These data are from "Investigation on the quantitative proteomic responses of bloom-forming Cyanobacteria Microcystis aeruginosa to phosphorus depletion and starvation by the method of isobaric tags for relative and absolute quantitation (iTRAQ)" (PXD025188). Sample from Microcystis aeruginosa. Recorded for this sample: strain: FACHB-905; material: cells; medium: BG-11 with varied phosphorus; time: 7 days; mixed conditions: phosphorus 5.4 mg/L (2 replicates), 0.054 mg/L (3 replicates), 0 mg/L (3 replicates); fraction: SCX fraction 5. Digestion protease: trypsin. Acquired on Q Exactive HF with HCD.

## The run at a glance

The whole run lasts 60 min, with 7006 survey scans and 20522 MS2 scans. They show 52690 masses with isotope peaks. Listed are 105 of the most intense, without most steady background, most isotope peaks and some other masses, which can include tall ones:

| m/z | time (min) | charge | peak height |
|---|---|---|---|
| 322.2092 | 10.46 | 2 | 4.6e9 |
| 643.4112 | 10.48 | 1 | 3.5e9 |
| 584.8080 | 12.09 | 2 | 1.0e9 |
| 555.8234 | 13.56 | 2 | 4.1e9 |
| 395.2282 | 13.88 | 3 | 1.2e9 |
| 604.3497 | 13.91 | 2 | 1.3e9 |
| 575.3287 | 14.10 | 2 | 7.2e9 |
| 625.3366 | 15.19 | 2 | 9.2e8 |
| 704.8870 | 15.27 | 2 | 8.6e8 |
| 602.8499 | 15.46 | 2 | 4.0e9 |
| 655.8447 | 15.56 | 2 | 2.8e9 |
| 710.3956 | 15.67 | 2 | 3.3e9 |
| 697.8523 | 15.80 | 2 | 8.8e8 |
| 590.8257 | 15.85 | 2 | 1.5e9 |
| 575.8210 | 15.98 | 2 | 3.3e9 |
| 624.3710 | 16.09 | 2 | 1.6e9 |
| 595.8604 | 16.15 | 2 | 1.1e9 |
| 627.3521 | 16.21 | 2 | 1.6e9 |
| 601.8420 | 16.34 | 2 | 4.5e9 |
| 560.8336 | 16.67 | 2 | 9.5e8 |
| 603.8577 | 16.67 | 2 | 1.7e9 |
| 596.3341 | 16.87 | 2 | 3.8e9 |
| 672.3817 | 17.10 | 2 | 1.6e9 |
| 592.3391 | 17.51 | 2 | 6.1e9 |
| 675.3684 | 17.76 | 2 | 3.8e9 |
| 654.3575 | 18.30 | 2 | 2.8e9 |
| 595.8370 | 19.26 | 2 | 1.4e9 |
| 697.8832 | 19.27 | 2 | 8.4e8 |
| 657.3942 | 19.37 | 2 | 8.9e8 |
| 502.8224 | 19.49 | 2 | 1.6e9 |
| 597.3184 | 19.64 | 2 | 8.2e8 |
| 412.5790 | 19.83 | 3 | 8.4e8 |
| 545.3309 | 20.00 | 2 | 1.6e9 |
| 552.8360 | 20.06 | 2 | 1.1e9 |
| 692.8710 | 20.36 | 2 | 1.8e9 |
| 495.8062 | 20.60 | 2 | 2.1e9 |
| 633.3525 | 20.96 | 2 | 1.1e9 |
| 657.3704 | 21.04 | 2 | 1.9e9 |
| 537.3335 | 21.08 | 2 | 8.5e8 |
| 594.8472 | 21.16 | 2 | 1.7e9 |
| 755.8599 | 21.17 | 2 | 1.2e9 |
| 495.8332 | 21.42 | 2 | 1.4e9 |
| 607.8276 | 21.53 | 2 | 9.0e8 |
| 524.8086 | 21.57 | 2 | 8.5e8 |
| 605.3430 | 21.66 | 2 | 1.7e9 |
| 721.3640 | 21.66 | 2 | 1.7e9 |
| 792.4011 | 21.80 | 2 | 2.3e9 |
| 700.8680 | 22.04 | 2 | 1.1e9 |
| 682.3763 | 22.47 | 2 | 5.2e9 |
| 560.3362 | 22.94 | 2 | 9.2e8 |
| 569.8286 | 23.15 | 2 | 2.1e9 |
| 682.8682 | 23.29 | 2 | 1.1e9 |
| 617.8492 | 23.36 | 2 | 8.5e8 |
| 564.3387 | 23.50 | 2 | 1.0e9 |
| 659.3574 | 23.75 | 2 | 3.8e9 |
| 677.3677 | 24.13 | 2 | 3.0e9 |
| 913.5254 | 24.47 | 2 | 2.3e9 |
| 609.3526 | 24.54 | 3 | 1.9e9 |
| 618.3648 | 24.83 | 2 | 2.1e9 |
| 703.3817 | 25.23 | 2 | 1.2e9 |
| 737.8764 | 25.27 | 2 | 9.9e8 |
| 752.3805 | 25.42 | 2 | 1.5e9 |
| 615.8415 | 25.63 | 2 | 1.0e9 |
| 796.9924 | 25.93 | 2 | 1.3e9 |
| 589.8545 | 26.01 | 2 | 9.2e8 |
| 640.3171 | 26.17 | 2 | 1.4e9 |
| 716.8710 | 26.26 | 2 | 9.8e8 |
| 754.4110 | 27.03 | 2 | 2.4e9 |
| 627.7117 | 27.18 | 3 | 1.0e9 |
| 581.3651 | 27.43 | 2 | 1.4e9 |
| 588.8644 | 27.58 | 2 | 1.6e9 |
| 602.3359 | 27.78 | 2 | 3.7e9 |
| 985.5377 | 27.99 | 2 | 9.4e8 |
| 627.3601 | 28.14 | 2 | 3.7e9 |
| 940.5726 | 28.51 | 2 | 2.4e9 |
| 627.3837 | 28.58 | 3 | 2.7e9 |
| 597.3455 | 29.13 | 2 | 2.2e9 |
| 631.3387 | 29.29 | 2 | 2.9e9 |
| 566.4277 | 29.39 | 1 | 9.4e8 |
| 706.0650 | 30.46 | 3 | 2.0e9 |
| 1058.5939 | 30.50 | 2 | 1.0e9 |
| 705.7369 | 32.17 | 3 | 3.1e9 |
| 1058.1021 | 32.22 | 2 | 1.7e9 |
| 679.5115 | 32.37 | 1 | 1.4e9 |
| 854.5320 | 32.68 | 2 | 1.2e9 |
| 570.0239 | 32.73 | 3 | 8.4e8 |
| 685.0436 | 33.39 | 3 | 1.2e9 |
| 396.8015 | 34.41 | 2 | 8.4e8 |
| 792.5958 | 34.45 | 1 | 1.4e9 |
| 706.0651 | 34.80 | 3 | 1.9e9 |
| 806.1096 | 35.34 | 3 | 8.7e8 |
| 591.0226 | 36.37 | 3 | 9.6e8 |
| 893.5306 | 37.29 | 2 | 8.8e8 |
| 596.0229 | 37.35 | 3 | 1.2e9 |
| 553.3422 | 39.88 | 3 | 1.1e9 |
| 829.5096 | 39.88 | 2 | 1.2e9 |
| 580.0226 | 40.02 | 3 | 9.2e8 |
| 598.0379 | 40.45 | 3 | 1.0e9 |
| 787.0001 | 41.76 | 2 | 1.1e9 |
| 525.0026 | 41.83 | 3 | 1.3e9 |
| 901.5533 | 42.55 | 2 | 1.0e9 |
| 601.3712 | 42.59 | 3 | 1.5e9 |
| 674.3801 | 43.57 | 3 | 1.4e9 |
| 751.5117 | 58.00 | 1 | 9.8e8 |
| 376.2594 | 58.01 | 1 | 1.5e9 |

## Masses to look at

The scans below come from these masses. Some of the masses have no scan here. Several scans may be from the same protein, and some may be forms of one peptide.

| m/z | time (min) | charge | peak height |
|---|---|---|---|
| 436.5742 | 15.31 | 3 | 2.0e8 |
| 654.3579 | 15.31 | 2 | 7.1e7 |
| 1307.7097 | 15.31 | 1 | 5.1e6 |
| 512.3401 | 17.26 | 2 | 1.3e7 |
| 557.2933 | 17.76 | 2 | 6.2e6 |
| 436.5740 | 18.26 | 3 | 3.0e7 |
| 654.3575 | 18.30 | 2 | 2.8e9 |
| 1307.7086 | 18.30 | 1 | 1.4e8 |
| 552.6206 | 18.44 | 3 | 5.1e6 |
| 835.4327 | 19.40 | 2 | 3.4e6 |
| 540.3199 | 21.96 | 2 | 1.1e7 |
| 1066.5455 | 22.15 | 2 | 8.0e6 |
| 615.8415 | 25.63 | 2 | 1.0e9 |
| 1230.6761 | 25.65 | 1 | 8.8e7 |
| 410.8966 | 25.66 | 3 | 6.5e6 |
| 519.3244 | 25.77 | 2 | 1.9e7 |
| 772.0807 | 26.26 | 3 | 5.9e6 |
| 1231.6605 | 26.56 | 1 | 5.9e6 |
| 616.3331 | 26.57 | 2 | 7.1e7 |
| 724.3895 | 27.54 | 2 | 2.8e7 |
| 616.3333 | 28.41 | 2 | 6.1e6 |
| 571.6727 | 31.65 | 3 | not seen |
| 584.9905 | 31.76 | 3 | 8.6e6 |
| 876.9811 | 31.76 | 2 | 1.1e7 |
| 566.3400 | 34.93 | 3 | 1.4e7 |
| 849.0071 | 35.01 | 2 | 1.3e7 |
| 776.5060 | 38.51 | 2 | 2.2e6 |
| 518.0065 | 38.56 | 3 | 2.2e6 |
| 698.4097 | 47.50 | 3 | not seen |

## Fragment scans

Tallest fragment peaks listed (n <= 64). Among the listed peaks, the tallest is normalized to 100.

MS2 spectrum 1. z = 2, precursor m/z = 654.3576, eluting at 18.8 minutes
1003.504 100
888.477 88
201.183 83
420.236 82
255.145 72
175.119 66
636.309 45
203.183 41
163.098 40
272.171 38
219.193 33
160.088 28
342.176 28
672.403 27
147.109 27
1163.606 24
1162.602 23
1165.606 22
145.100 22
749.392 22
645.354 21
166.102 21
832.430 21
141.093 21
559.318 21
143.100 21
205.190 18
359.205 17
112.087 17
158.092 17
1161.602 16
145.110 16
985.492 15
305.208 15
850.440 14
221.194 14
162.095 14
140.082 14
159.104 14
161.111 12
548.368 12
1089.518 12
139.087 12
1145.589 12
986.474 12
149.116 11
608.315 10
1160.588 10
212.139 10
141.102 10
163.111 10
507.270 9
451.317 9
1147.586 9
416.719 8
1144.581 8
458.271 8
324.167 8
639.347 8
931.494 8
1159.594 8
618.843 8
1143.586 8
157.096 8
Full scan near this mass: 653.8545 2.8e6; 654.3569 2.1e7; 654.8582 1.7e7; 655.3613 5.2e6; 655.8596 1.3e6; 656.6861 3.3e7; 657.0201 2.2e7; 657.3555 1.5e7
Interpretation: [iTRAQ8plex]-DSEITVSPR, probability 99%
Peak assignments: 112.087 = imm(R-NH3); 158.092 = y1-NH3; 175.119 = y1; 255.145 = y2-NH3; 272.171 = y2; 342.176 = y3-NH3; 359.205 = y3; 420.236 = b1; 458.271 = y4; 507.270 = b2; 559.318 = y5; 608.315 = a3; 636.309 = b3; 645.354 = precursor-H2O^2; 672.403 = y6; 749.392 = b4; 832.430 = b5-H2O; 850.440 = b5; 888.477 = y8; 931.494 = b6-H2O

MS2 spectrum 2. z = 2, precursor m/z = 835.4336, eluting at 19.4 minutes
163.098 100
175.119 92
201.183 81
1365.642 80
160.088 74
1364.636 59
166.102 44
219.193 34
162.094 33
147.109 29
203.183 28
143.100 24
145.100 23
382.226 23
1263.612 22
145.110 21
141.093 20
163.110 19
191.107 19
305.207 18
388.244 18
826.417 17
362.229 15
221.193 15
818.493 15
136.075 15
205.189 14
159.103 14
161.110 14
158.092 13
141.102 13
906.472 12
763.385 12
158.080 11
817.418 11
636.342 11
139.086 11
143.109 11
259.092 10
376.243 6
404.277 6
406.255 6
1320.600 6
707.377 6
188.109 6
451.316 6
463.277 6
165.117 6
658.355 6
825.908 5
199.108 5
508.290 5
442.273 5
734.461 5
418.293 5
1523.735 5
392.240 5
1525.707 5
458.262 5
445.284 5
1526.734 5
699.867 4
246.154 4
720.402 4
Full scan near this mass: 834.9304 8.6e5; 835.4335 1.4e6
Interpretation: [iTRAQ8plex]-TGGNEAQATNFVR via the M+1 peak, probability 99%
Peak assignments: 158.092 = y1-NH3; 175.119 = y1; 406.255 = b1; 463.277 = b2; 636.342 = y5; 707.377 = y6; 763.385 = b5; 817.418 = y7-H2O; 826.417 = precursor-NH3^2; 906.472 = y8; 1263.612 = y12

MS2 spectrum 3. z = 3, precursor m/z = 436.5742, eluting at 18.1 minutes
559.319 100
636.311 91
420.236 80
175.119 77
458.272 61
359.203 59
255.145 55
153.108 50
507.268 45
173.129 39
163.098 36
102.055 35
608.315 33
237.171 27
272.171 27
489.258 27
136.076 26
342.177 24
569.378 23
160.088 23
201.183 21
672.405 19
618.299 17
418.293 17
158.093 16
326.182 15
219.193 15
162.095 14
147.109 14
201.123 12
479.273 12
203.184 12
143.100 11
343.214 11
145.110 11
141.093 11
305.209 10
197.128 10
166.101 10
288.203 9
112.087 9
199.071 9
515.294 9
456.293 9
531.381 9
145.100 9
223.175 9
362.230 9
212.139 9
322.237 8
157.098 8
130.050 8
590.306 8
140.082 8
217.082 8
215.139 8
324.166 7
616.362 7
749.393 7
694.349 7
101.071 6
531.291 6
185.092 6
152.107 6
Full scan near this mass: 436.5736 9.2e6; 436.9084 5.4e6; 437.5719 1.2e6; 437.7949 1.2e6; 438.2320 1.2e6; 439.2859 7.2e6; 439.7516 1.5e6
Same neutral mass as scan 1, in a different charge state. Recurring here: that scan's b3, b4, y1, y2, y3, y4, y5 and y6.
Interpretation: [iTRAQ8plex]-DSEITVSPR, probability 99%
Peak assignments: 102.055 = imm(E); 112.087 = imm(R-NH3); 157.098 = int. SP-CO; 158.093 = y1-NH3; 173.129 = int. TV-CO; 175.119 = y1; 185.092 = int. SP; 197.128 = int. IT-H2O; 199.071 = int. SE-H2O; 201.123 = int. TV; 215.139 = int. IT; 217.082 = int. SE; 255.145 = y2-NH3; 272.171 = y2; 342.177 = y3-NH3; 359.203 = y3; 420.236 = b1; 458.272 = y4; 479.273 = a2; 489.258 = b2-H2O; 507.268 = b2; 559.319 = y5; 608.315 = a3; 618.299 = b3-H2O; 636.311 = b3; 672.405 = y6; 749.393 = b4

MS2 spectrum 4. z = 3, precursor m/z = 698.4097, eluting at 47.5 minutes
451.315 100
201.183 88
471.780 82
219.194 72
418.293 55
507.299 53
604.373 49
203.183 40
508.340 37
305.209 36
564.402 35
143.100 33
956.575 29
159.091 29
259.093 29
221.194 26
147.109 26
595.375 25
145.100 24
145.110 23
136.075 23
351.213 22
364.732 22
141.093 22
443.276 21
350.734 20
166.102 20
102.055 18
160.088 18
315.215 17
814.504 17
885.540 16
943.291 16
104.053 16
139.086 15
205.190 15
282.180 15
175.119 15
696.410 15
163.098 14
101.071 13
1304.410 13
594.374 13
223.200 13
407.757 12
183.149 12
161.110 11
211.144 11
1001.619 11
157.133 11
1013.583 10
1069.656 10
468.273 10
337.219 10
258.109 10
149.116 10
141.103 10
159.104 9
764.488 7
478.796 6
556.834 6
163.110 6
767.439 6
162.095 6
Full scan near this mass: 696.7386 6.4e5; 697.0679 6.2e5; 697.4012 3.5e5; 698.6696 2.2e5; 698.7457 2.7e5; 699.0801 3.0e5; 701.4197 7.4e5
Interpretation: [iTRAQ8plex]-LWPLAALQEATSGK[iTRAQ8plex], probability 99%
Peak assignments: 101.071 = imm(Q); 102.055 = imm(E); 159.091 = imm(W); 282.180 = int. PLA; 305.209 = cleaved tag; 418.293 = b1; 451.315 = y1; 508.340 = y2; 595.375 = y3; 604.373 = b2; 696.410 = y4; 767.439 = y5; 814.504 = b4; 885.540 = b5; 956.575 = b6; 1069.656 = b7

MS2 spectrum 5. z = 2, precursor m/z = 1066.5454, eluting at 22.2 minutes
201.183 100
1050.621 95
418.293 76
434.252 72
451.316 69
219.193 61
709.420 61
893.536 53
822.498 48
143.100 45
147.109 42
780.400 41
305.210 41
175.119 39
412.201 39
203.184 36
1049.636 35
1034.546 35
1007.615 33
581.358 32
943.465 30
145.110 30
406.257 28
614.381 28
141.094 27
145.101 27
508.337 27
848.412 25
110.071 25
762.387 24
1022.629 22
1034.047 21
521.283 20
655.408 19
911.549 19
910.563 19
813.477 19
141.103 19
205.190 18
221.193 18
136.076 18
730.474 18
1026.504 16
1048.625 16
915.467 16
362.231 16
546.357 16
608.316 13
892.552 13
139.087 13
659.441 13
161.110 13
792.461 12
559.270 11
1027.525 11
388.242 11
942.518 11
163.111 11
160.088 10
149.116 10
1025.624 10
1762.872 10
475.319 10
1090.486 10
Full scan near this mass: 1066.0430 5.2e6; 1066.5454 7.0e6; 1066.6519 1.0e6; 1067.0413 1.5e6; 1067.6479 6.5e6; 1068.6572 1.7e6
Interpretation: [iTRAQ8plex]-ESSTSYMVEAQYK[iTRAQ8plex] via the M+1 peak, probability 99%
Peak assignments: 136.076 = imm(Y); 305.210 = cleaved tag; 406.257 = a1; 434.252 = b1; 451.316 = y1; 521.283 = b2; 608.316 = b3; 614.381 = y2; 762.387 = y10^2; 813.477 = y4; 942.518 = y5; 1090.486 = b7

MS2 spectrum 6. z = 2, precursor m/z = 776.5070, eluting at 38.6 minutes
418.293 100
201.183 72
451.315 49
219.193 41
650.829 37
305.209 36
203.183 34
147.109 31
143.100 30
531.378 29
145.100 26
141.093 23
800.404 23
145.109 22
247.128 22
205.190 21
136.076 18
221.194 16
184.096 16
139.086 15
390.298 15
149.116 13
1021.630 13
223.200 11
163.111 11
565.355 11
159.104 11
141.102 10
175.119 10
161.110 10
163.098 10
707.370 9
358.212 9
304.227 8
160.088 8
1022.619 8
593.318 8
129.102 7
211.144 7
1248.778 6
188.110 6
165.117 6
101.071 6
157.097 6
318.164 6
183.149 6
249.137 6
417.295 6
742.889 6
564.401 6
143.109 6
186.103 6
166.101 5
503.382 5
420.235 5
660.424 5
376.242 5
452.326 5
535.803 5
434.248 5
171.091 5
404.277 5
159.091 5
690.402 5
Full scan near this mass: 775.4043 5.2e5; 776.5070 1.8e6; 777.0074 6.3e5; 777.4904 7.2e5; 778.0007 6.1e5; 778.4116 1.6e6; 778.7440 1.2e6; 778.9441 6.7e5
Interpretation: [iTRAQ8plex]-IIPLFVNK[iTRAQ8plex], probability 98%
Peak assignments: 305.209 = cleaved tag; 358.212 = int. PLF; 390.298 = a1; 418.293 = b1; 451.315 = y1; 503.382 = a2; 531.378 = b2; 565.355 = y2; 1021.630 = y6

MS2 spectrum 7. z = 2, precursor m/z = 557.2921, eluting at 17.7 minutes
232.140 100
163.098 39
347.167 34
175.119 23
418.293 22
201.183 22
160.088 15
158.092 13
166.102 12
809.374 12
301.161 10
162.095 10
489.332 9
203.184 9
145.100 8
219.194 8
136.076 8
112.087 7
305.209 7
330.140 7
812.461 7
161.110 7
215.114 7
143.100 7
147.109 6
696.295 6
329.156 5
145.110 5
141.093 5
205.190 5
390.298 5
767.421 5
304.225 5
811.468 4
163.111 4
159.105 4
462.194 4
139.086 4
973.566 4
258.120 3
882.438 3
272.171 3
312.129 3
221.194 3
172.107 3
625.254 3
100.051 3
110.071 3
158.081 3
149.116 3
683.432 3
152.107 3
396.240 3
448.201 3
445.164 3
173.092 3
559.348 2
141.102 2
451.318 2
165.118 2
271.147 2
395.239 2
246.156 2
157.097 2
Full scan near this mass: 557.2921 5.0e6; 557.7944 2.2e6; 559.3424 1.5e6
Interpretation: [iTRAQ8plex]-LAYDDGR, probability 99%
Peak assignments: 112.087 = imm(R-NH3); 136.076 = imm(Y); 158.092 = y1-NH3; 175.119 = y1; 215.114 = y2-NH3; 232.140 = y2; 305.209 = cleaved tag; 329.156 = y3-H2O; 330.140 = y3-NH3; 347.167 = y3; 390.298 = a1; 418.293 = b1; 445.164 = y4-NH3; 462.194 = y4; 489.332 = b2; 625.254 = y5; 696.295 = y6; 767.421 = b4; 882.438 = b5

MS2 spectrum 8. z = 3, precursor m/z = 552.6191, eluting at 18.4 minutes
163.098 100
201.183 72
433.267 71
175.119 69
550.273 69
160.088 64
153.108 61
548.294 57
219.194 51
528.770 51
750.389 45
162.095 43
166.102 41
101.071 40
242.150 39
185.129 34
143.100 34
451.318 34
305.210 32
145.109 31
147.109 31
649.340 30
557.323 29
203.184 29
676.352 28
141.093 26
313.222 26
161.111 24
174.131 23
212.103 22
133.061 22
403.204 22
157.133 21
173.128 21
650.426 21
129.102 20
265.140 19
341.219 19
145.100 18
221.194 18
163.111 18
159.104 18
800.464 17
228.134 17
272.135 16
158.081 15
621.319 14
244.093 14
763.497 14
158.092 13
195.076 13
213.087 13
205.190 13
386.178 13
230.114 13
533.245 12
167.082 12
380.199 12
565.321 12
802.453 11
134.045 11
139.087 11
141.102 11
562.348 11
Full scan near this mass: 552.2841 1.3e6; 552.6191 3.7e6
Interpretation: [iTRAQ8plex]-QDETQTVFNNR, probability 90%
Peak assignments: 101.071 = imm(Q); 158.092 = y1-NH3; 175.119 = y1; 272.135 = y2-NH3; 305.210 = cleaved tag; 386.178 = y3-NH3; 403.204 = y3; 433.267 = b1; 533.245 = y4-NH3; 548.294 = b2; 550.273 = y4; 649.340 = y5; 750.389 = y6

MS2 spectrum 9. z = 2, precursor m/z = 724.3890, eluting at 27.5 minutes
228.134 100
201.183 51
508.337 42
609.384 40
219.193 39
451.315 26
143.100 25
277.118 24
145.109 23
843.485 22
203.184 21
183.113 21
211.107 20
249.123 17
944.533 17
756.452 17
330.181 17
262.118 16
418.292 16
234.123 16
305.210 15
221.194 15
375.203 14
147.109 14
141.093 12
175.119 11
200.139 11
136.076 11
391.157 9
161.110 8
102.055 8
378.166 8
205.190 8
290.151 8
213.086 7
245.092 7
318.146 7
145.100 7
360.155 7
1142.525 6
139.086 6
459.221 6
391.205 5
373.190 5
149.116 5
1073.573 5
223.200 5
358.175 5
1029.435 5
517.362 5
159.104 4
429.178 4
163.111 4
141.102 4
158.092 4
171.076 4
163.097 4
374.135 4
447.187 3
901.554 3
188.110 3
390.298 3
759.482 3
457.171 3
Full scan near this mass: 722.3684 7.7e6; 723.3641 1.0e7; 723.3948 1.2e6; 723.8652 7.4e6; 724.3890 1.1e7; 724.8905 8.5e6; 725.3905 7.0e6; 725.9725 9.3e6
Interpretation: LNFETSFTGK[iTRAQ8plex], probability 99%
Peak assignments: 102.055 = imm(E); 200.139 = a2; 211.107 = b2-NH3; 228.134 = b2; 305.210 = cleaved tag; 358.175 = b3-NH3; 360.155 = int. FET-H2O; 375.203 = b3; 378.166 = int. FET; 391.157 = int. NFE; 451.315 = y1; 508.337 = y2; 609.384 = y3; 756.452 = y4; 843.485 = y5; 944.533 = y6; 1073.573 = y7

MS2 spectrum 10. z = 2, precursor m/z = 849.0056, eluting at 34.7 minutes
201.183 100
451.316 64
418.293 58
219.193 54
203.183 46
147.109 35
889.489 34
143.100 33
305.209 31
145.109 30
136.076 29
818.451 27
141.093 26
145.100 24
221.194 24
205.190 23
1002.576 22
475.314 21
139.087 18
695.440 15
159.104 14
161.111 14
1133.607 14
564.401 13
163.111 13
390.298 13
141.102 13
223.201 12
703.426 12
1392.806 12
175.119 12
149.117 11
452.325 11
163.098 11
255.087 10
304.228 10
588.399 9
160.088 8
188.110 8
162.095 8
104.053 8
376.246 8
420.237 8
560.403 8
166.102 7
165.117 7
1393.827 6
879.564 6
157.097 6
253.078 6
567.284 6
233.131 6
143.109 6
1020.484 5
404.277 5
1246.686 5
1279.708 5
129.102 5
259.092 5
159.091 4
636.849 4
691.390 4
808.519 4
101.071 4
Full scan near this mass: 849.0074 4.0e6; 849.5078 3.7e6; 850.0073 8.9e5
Interpretation: [iTRAQ8plex]-LGLDDAIMIK[iTRAQ8plex], probability 99%
Peak assignments: 104.053 = imm(M); 305.209 = cleaved tag; 390.298 = a1; 418.293 = b1; 451.316 = y1; 475.314 = b2; 560.403 = a3; 564.401 = y2; 588.399 = b3; 695.440 = y3; 703.426 = b4; 808.519 = y4; 818.451 = b5; 879.564 = y5; 889.489 = b6; 1002.576 = b7; 1133.607 = b8; 1246.686 = b9; 1279.708 = y9

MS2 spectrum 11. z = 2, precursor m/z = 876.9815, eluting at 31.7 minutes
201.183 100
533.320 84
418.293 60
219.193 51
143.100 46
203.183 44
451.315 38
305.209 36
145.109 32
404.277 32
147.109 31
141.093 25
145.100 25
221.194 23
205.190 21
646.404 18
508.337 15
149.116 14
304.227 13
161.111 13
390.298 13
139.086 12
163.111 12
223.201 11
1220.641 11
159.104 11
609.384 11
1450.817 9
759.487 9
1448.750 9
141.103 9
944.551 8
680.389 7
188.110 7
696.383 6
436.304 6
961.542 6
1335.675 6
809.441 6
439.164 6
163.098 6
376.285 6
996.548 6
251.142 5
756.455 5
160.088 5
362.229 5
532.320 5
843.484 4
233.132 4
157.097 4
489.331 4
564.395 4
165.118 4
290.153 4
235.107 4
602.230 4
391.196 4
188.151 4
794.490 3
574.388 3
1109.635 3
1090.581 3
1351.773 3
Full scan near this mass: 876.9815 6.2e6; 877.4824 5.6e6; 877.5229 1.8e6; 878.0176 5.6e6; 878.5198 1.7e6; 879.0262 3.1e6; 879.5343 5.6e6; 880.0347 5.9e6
Compared with scan 9, the neutral mass is about 305.18 Da heavier. Recurring here: that scan's y1, y2, y3, y4 and y5. Shifted by that mass: that scan's b2 to 533.320, b3 to 680.389.
Interpretation: [iTRAQ8plex]-LN[Deamidated]FETSFTGK[iTRAQ8plex], probability 99%
Peak assignments: 305.209 = cleaved tag; 390.298 = a1; 418.293 = b1; 451.315 = y1; 508.337 = y2; 533.320 = b2; 609.384 = y3; 680.389 = b3; 756.455 = y4; 809.441 = b4; 843.484 = y5; 1220.641 = y8; 1335.675 = y9

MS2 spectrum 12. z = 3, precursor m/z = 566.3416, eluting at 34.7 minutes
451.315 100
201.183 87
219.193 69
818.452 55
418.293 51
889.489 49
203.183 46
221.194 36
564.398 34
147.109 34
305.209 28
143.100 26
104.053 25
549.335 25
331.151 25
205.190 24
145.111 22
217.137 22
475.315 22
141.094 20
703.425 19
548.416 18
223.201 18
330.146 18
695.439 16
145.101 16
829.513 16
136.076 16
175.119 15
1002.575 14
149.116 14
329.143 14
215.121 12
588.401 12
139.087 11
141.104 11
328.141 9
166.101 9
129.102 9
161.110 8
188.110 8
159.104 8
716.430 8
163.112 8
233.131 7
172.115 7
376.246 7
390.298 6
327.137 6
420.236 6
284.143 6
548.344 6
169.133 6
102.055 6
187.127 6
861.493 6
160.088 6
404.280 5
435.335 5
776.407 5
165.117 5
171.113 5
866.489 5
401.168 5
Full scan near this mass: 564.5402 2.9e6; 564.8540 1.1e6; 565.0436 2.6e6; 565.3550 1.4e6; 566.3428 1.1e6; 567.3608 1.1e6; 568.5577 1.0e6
Same neutral mass as scan 10, at another charge and at about the same time. Shared peaks include scan 10's b3, b4, b5, b6, b7, y1, y2 and y3.
Interpretation: [iTRAQ8plex]-LGLDDAIMIK[iTRAQ8plex], probability 99%
Peak assignments: 104.053 = imm(M); 305.209 = cleaved tag; 390.298 = a1; 418.293 = b1; 451.315 = y1; 475.315 = b2; 564.398 = y2; 588.401 = b3; 695.439 = y3; 703.425 = b4; 818.452 = b5; 861.493 = a6; 889.489 = b6; 1002.575 = b7

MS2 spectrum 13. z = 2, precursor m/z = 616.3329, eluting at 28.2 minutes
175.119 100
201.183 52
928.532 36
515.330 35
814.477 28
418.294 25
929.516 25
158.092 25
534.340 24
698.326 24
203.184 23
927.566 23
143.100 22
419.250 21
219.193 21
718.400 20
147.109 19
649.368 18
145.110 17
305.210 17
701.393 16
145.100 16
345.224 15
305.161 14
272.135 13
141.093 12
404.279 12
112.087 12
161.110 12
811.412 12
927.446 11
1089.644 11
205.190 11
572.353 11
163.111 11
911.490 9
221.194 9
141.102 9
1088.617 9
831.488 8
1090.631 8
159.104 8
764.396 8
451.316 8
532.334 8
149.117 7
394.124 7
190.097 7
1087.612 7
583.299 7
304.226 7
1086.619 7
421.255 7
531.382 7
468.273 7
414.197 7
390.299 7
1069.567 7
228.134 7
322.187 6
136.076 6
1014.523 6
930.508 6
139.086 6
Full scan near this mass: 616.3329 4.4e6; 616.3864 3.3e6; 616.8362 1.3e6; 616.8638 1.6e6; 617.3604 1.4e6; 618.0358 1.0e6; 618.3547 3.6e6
Interpretation: [iTRAQ8plex]-YN[Deamidated]N[Deamidated]IVFR, probability 99%
Peak assignments: 112.087 = imm(R-NH3); 136.076 = imm(Y); 158.092 = y1-NH3; 175.119 = y1; 305.161 = y2-NH3; 305.210 = cleaved tag; 322.187 = y2; 421.255 = y3; 468.273 = b1; 534.340 = y4; 583.299 = b2; 649.368 = y5; 698.326 = b3; 764.396 = y6; 811.412 = b4

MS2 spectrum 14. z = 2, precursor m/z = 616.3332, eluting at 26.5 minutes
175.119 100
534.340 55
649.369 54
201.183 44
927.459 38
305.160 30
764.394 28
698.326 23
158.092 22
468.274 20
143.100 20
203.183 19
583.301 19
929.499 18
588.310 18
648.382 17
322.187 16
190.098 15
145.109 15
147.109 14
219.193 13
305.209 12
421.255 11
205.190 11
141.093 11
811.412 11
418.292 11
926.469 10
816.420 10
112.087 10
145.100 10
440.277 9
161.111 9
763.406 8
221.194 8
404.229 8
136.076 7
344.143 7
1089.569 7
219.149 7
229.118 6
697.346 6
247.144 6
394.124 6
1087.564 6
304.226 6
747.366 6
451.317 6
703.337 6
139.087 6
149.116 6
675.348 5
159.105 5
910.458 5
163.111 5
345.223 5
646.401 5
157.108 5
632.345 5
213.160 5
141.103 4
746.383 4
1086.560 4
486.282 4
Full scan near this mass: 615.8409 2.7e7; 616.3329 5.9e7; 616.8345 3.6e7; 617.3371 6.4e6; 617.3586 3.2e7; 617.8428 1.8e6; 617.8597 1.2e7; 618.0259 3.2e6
The same precursor as scan 13, but 2 min earlier. Shared peaks include scan 13's b3, b4, y1, y2, y3, y4, y5 and y6.
Interpretation: [iTRAQ8plex]-YN[Deamidated]N[Deamidated]IVFR, probability 99%
Peak assignments: 112.087 = imm(R-NH3); 136.076 = imm(Y); 157.108 = y1-H2O; 158.092 = y1-NH3; 175.119 = y1; 213.160 = int. IV; 219.149 = int. VF-CO; 229.118 = int. N[Deamidated]I; 247.144 = int. VF; 305.160 = y2-NH3; 322.187 = y2; 344.143 = int. N[Deamidated]N[Deamidated]I; 404.229 = y3-NH3; 421.255 = y3; 440.277 = a1; 468.274 = b1; 534.340 = y4; 583.301 = b2; 632.345 = y5-NH3; 649.369 = y5; 698.326 = b3; 747.366 = y6-NH3; 764.394 = y6; 811.412 = b4

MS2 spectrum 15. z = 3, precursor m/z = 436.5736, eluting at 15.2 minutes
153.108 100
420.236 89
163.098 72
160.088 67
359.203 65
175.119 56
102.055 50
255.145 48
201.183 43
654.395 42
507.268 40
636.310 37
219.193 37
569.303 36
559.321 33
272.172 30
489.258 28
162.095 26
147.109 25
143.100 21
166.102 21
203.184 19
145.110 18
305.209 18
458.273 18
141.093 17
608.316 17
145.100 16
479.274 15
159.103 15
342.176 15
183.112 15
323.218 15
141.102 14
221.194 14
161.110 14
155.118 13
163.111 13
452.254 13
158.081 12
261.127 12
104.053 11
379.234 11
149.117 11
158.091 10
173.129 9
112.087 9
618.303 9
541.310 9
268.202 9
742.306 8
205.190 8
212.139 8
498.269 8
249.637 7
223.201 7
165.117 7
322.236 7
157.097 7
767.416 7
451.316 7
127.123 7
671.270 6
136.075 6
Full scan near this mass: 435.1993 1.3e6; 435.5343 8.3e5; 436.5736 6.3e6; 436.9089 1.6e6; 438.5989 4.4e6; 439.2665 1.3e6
The same neutral mass as scan 1, at another charge, but 4 min earlier. Shared peaks include scan 1's b1, b2, b3, y1, y2, y3, y4 and y5.
Interpretation: [iTRAQ8plex]-DSEITVSPR, probability 99%
Peak assignments: 102.055 = imm(E); 112.087 = imm(R-NH3); 158.091 = y1-NH3; 175.119 = y1; 255.145 = y2-NH3; 272.172 = y2; 342.176 = y3-NH3; 359.203 = y3; 420.236 = b1; 458.273 = y4; 479.274 = a2; 489.258 = b2-H2O; 507.268 = b2; 541.310 = y5-H2O; 559.321 = y5; 608.316 = a3; 618.303 = b3-H2O; 636.310 = b3; 654.395 = y6-H2O

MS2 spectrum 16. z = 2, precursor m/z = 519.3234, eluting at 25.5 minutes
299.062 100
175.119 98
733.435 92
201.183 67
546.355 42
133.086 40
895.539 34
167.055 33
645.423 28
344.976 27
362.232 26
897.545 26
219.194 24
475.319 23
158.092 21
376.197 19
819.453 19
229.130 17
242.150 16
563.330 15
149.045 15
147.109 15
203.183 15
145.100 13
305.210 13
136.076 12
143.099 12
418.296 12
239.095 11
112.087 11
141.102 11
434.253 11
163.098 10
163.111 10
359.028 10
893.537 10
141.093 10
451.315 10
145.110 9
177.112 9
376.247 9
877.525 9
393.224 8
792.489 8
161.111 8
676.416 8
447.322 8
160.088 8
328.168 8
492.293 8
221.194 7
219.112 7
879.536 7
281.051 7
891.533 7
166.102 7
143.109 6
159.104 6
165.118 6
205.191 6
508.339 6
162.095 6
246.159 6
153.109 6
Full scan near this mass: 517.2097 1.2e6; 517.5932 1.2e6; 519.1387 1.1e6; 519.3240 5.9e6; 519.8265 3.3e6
Interpretation: [iTRAQ8plex]-GLAVFAR, probability 99%
Peak assignments: 112.087 = imm(R-NH3); 158.092 = y1-NH3; 175.119 = y1; 229.130 = y2-NH3; 246.159 = y2; 305.210 = cleaved tag; 362.232 = b1; 376.197 = y3-NH3; 393.224 = y3; 447.322 = a2; 475.319 = b2; 492.293 = y4; 546.355 = b3; 563.330 = y5; 645.423 = b4; 676.416 = y6; 792.489 = b5

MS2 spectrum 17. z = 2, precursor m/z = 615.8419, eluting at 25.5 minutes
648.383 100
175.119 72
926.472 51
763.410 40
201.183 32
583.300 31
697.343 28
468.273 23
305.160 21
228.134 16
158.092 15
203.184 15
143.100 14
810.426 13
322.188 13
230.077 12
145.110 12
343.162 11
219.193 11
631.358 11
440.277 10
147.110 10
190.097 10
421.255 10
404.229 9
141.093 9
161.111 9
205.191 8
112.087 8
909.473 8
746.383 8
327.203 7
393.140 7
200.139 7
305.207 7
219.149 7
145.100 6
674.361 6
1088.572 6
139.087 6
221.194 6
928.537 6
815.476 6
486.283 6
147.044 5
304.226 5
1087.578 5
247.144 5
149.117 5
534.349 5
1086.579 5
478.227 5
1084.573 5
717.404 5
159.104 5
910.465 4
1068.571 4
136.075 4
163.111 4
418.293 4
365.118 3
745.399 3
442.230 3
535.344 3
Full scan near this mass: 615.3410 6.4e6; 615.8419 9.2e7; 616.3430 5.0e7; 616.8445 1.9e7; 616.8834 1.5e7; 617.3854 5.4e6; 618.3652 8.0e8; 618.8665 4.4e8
Against scan 13, this peptide measures about 0.98 Da lighter. The peaks in common include scan 13's b1, b2, y1, y2, y3 and y4. Moved by the same mass: scan 13's b3 to 697.343, b4 to 810.426, y5 to 648.383, y6 to 763.410.
Interpretation: [iTRAQ8plex]-YN[Deamidated]NIVFR, probability 99%
Peak assignments: 112.087 = imm(R-NH3); 136.075 = imm(Y); 158.092 = y1-NH3; 175.119 = y1; 200.139 = int. NI-CO; 219.149 = int. VF-CO; 228.134 = int. NI; 230.077 = int. N[Deamidated]N; 247.144 = int. VF; 305.160 = y2-NH3; 322.188 = y2; 327.203 = int. NIV; 343.162 = int. N[Deamidated]NI; 404.229 = y3-NH3; 421.255 = y3; 440.277 = a1; 442.230 = int. N[Deamidated]NIV; 468.273 = b1; 534.349 = y4; 583.300 = b2; 631.358 = y5-NH3; 648.383 = y5; 697.343 = b3; 746.383 = y6-NH3; 763.410 = y6; 810.426 = b4

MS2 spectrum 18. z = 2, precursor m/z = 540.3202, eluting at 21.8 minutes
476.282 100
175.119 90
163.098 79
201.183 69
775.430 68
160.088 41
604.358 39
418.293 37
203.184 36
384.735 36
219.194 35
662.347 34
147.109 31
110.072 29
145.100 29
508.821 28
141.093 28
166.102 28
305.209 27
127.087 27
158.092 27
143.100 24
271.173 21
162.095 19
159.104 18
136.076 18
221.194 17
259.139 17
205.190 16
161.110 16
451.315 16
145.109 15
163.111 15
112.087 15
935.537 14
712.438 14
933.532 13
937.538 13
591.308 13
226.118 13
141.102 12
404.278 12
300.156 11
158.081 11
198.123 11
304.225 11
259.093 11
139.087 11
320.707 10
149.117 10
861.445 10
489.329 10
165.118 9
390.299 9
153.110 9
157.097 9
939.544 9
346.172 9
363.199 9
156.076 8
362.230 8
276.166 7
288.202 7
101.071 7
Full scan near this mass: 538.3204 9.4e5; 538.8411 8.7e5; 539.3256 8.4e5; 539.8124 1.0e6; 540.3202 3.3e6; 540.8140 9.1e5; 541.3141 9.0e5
Interpretation: [iTRAQ8plex]-IADLSTR, probability 99%
Peak assignments: 112.087 = imm(R-NH3); 158.092 = y1-NH3; 175.119 = y1; 259.139 = y2-NH3; 276.166 = y2; 300.156 = int. ADL; 346.172 = y3-NH3; 363.199 = y3; 390.299 = a1; 418.293 = b1; 476.282 = y4; 489.329 = b2; 591.308 = y5; 604.358 = b3; 662.347 = y6

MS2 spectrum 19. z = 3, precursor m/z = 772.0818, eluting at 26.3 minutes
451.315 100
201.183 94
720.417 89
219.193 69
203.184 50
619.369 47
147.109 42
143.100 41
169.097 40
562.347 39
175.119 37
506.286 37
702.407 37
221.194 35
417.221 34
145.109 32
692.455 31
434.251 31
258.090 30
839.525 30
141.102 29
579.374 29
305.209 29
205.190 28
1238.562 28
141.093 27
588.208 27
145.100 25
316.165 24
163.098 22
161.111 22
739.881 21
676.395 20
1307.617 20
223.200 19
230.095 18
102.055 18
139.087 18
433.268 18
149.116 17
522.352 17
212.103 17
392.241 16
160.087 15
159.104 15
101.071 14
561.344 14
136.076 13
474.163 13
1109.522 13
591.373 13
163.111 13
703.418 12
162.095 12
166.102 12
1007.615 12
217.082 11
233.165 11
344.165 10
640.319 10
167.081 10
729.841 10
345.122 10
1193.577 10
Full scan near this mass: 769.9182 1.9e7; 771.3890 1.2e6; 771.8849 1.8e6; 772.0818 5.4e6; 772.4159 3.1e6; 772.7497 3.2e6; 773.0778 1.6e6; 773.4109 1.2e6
Interpretation: [iTRAQ8plex]-SNLTPC[Carbamidomethyl]SENPAFLQK[iTRAQ8plex], probability 99%
Peak assignments: 101.071 = imm(Q); 102.055 = imm(E); 305.209 = cleaved tag; 316.165 = int. PAF; 345.122 = int. PC[Carbamidomethyl]S; 392.241 = b1; 451.315 = y1; 474.163 = int. PC[Carbamidomethyl]SE; 506.286 = b2; 562.347 = y2-NH3; 579.374 = y2; 588.208 = int. PC[Carbamidomethyl]SEN; 591.373 = a3; 619.369 = b3; 692.455 = y3; 702.407 = b4-H2O; 720.417 = b4; 839.525 = y4; 1007.615 = y6; 1193.577 = b8; 1307.617 = b9

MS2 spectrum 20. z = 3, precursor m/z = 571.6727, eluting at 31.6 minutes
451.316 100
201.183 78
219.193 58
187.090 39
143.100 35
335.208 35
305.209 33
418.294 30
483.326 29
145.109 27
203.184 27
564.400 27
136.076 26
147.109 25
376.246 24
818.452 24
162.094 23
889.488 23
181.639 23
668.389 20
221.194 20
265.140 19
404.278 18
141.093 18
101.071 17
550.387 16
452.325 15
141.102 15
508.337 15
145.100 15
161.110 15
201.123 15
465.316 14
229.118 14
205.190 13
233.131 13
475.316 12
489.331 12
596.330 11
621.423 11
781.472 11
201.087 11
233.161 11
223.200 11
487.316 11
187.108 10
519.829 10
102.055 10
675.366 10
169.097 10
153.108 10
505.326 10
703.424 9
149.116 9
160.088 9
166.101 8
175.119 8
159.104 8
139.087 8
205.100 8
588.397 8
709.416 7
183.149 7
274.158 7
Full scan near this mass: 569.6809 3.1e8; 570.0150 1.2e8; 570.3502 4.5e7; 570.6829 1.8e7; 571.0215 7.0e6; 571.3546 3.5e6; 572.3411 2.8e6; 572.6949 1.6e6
Compared with scan 12, the neutral mass is about 15.99 Da heavier. Recurring here: scan 12's b1, b2, b3, b4, b5, b6, y1 and y2.
Interpretation: [iTRAQ8plex]-LGLDDAIM[Oxidation]IK[iTRAQ8plex], probability 99%
Peak assignments: 305.209 = cleaved tag; 418.294 = b1; 451.316 = y1; 475.316 = b2; 564.400 = y2; 588.397 = b3; 703.424 = b4; 818.452 = b5; 889.488 = b6

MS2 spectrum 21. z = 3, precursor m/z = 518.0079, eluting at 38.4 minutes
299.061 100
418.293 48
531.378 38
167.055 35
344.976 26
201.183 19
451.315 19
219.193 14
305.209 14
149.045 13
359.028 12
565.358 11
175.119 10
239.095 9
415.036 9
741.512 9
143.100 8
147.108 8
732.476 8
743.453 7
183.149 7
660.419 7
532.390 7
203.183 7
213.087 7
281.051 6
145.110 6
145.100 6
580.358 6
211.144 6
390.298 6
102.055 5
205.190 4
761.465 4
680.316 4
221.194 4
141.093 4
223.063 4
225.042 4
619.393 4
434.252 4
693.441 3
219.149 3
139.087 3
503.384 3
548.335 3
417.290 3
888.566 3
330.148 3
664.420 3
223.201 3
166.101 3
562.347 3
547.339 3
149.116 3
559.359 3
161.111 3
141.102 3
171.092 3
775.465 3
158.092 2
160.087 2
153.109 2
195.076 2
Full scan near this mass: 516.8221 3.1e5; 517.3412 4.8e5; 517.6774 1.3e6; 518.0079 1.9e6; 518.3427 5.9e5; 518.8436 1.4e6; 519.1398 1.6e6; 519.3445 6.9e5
Same neutral mass as scan 6, at another charge and at about the same time. Shared peaks include that scan's b1, b2, y1 and y2.
Interpretation: [iTRAQ8plex]-IIPLFVNK[iTRAQ8plex], probability 99%
Peak assignments: 305.209 = cleaved tag; 390.298 = a1; 418.293 = b1; 451.315 = y1; 503.384 = a2; 531.378 = b2; 548.335 = y2-NH3; 565.358 = y2; 664.420 = y3; 741.512 = b4

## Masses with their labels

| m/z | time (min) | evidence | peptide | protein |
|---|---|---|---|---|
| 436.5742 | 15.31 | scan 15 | [iTRAQ8plex]-DSEITVSPR | psaF |
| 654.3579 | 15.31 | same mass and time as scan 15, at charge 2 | [iTRAQ8plex]-DSEITVSPR | psaF |
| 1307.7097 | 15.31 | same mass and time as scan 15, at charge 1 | [iTRAQ8plex]-DSEITVSPR | psaF |
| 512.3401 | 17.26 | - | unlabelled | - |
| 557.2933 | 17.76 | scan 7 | [iTRAQ8plex]-LAYDDGR | Porin type major outer membrane protein (B0JJH9) |
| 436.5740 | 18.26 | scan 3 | [iTRAQ8plex]-DSEITVSPR | psaF |
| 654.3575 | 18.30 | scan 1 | [iTRAQ8plex]-DSEITVSPR | psaF |
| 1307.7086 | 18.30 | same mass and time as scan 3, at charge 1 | [iTRAQ8plex]-DSEITVSPR | psaF |
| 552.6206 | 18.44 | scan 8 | [iTRAQ8plex]-QDETQTVFNNR | Porin type major outer membrane protein (B0JJH9) |
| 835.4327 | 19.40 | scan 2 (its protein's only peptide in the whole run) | [iTRAQ8plex]-TGGNEAQATNFVR via the M+1 peak | Sulfate transport system substrate-binding protein (B0JX96) (rests on one peptide) |
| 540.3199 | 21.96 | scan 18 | [iTRAQ8plex]-IADLSTR | nadC |
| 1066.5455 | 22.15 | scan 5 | [iTRAQ8plex]-ESSTSYMVEAQYK[iTRAQ8plex] via the M+1 peak | Porin type major outer membrane protein (B0JJH9) |
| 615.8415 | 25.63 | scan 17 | [iTRAQ8plex]-YN[Deamidated]NIVFR | Porin type major outer membrane protein (B0JJH9) |
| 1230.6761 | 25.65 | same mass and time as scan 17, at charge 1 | [iTRAQ8plex]-YN[Deamidated]NIVFR | Porin type major outer membrane protein (B0JJH9) |
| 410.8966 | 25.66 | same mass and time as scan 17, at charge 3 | [iTRAQ8plex]-YN[Deamidated]NIVFR | Porin type major outer membrane protein (B0JJH9) |
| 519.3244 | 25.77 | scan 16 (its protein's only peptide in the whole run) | [iTRAQ8plex]-GLAVFAR | rpmB (rests on one peptide) |
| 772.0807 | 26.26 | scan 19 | [iTRAQ8plex]-SNLTPC[Carbamidomethyl]SENPAFLQK[iTRAQ8plex] | psaF |
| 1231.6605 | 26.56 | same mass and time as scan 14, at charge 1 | [iTRAQ8plex]-YN[Deamidated]N[Deamidated]IVFR | Porin type major outer membrane protein (B0JJH9) |
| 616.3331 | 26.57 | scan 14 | [iTRAQ8plex]-YN[Deamidated]N[Deamidated]IVFR | Porin type major outer membrane protein (B0JJH9) |
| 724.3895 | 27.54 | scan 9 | LNFETSFTGK[iTRAQ8plex] | Porin type major outer membrane protein (B0JJH9) |
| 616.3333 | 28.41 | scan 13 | [iTRAQ8plex]-YN[Deamidated]N[Deamidated]IVFR | Porin type major outer membrane protein (B0JJH9) |
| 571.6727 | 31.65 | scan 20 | [iTRAQ8plex]-LGLDDAIM[Oxidation]IK[iTRAQ8plex] | nadC |
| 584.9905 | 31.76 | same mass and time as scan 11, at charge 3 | [iTRAQ8plex]-LN[Deamidated]FETSFTGK[iTRAQ8plex] | Porin type major outer membrane protein (B0JJH9) |
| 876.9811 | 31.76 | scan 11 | [iTRAQ8plex]-LN[Deamidated]FETSFTGK[iTRAQ8plex] | Porin type major outer membrane protein (B0JJH9) |
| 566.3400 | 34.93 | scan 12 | [iTRAQ8plex]-LGLDDAIMIK[iTRAQ8plex] | nadC |
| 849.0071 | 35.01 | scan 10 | [iTRAQ8plex]-LGLDDAIMIK[iTRAQ8plex] | nadC |
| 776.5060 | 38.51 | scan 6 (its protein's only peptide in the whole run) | [iTRAQ8plex]-IIPLFVNK[iTRAQ8plex] | Sulfate transport system substrate-binding protein (B0JX96) (rests on one peptide) |
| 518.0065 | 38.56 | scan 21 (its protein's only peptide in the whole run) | [iTRAQ8plex]-IIPLFVNK[iTRAQ8plex] | Sulfate transport system substrate-binding protein (B0JX96) (rests on one peptide) |
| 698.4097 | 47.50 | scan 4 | [iTRAQ8plex]-LWPLAALQEATSGK[iTRAQ8plex] | psaF |

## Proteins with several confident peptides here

- Scans 1, 3, 4, 15 and 19: 3 peptides of Photosystem I reaction center subunit III (psaF, B0JUV3). These scans cover residues 26-40, 138-151 and 156-164 of its 164 residues.
- Scans 2, 6 and 21: 2 peptides of Sulfate transport system substrate-binding protein (MAE_51610, B0JX96). These scans cover residues 73-80 and 200-212 of its 360 residues.
- Scans 5, 7, 8, 9, 11, 13, 14 and 17: 5 peptides of Porin type major outer membrane protein (MAE_27990, B0JJH9). These scans cover residues 218-228, 231-240, 269-275, 333-339 and 511-523 of its 560 residues.
- Scans 10, 12, 18 and 20: 2 peptides of Probable nicotinate-nucleotide pyrophosphorylase [carboxylating] (nadC, B0JWJ7). These scans cover residues 123-129 and 158-167 of its 282 residues.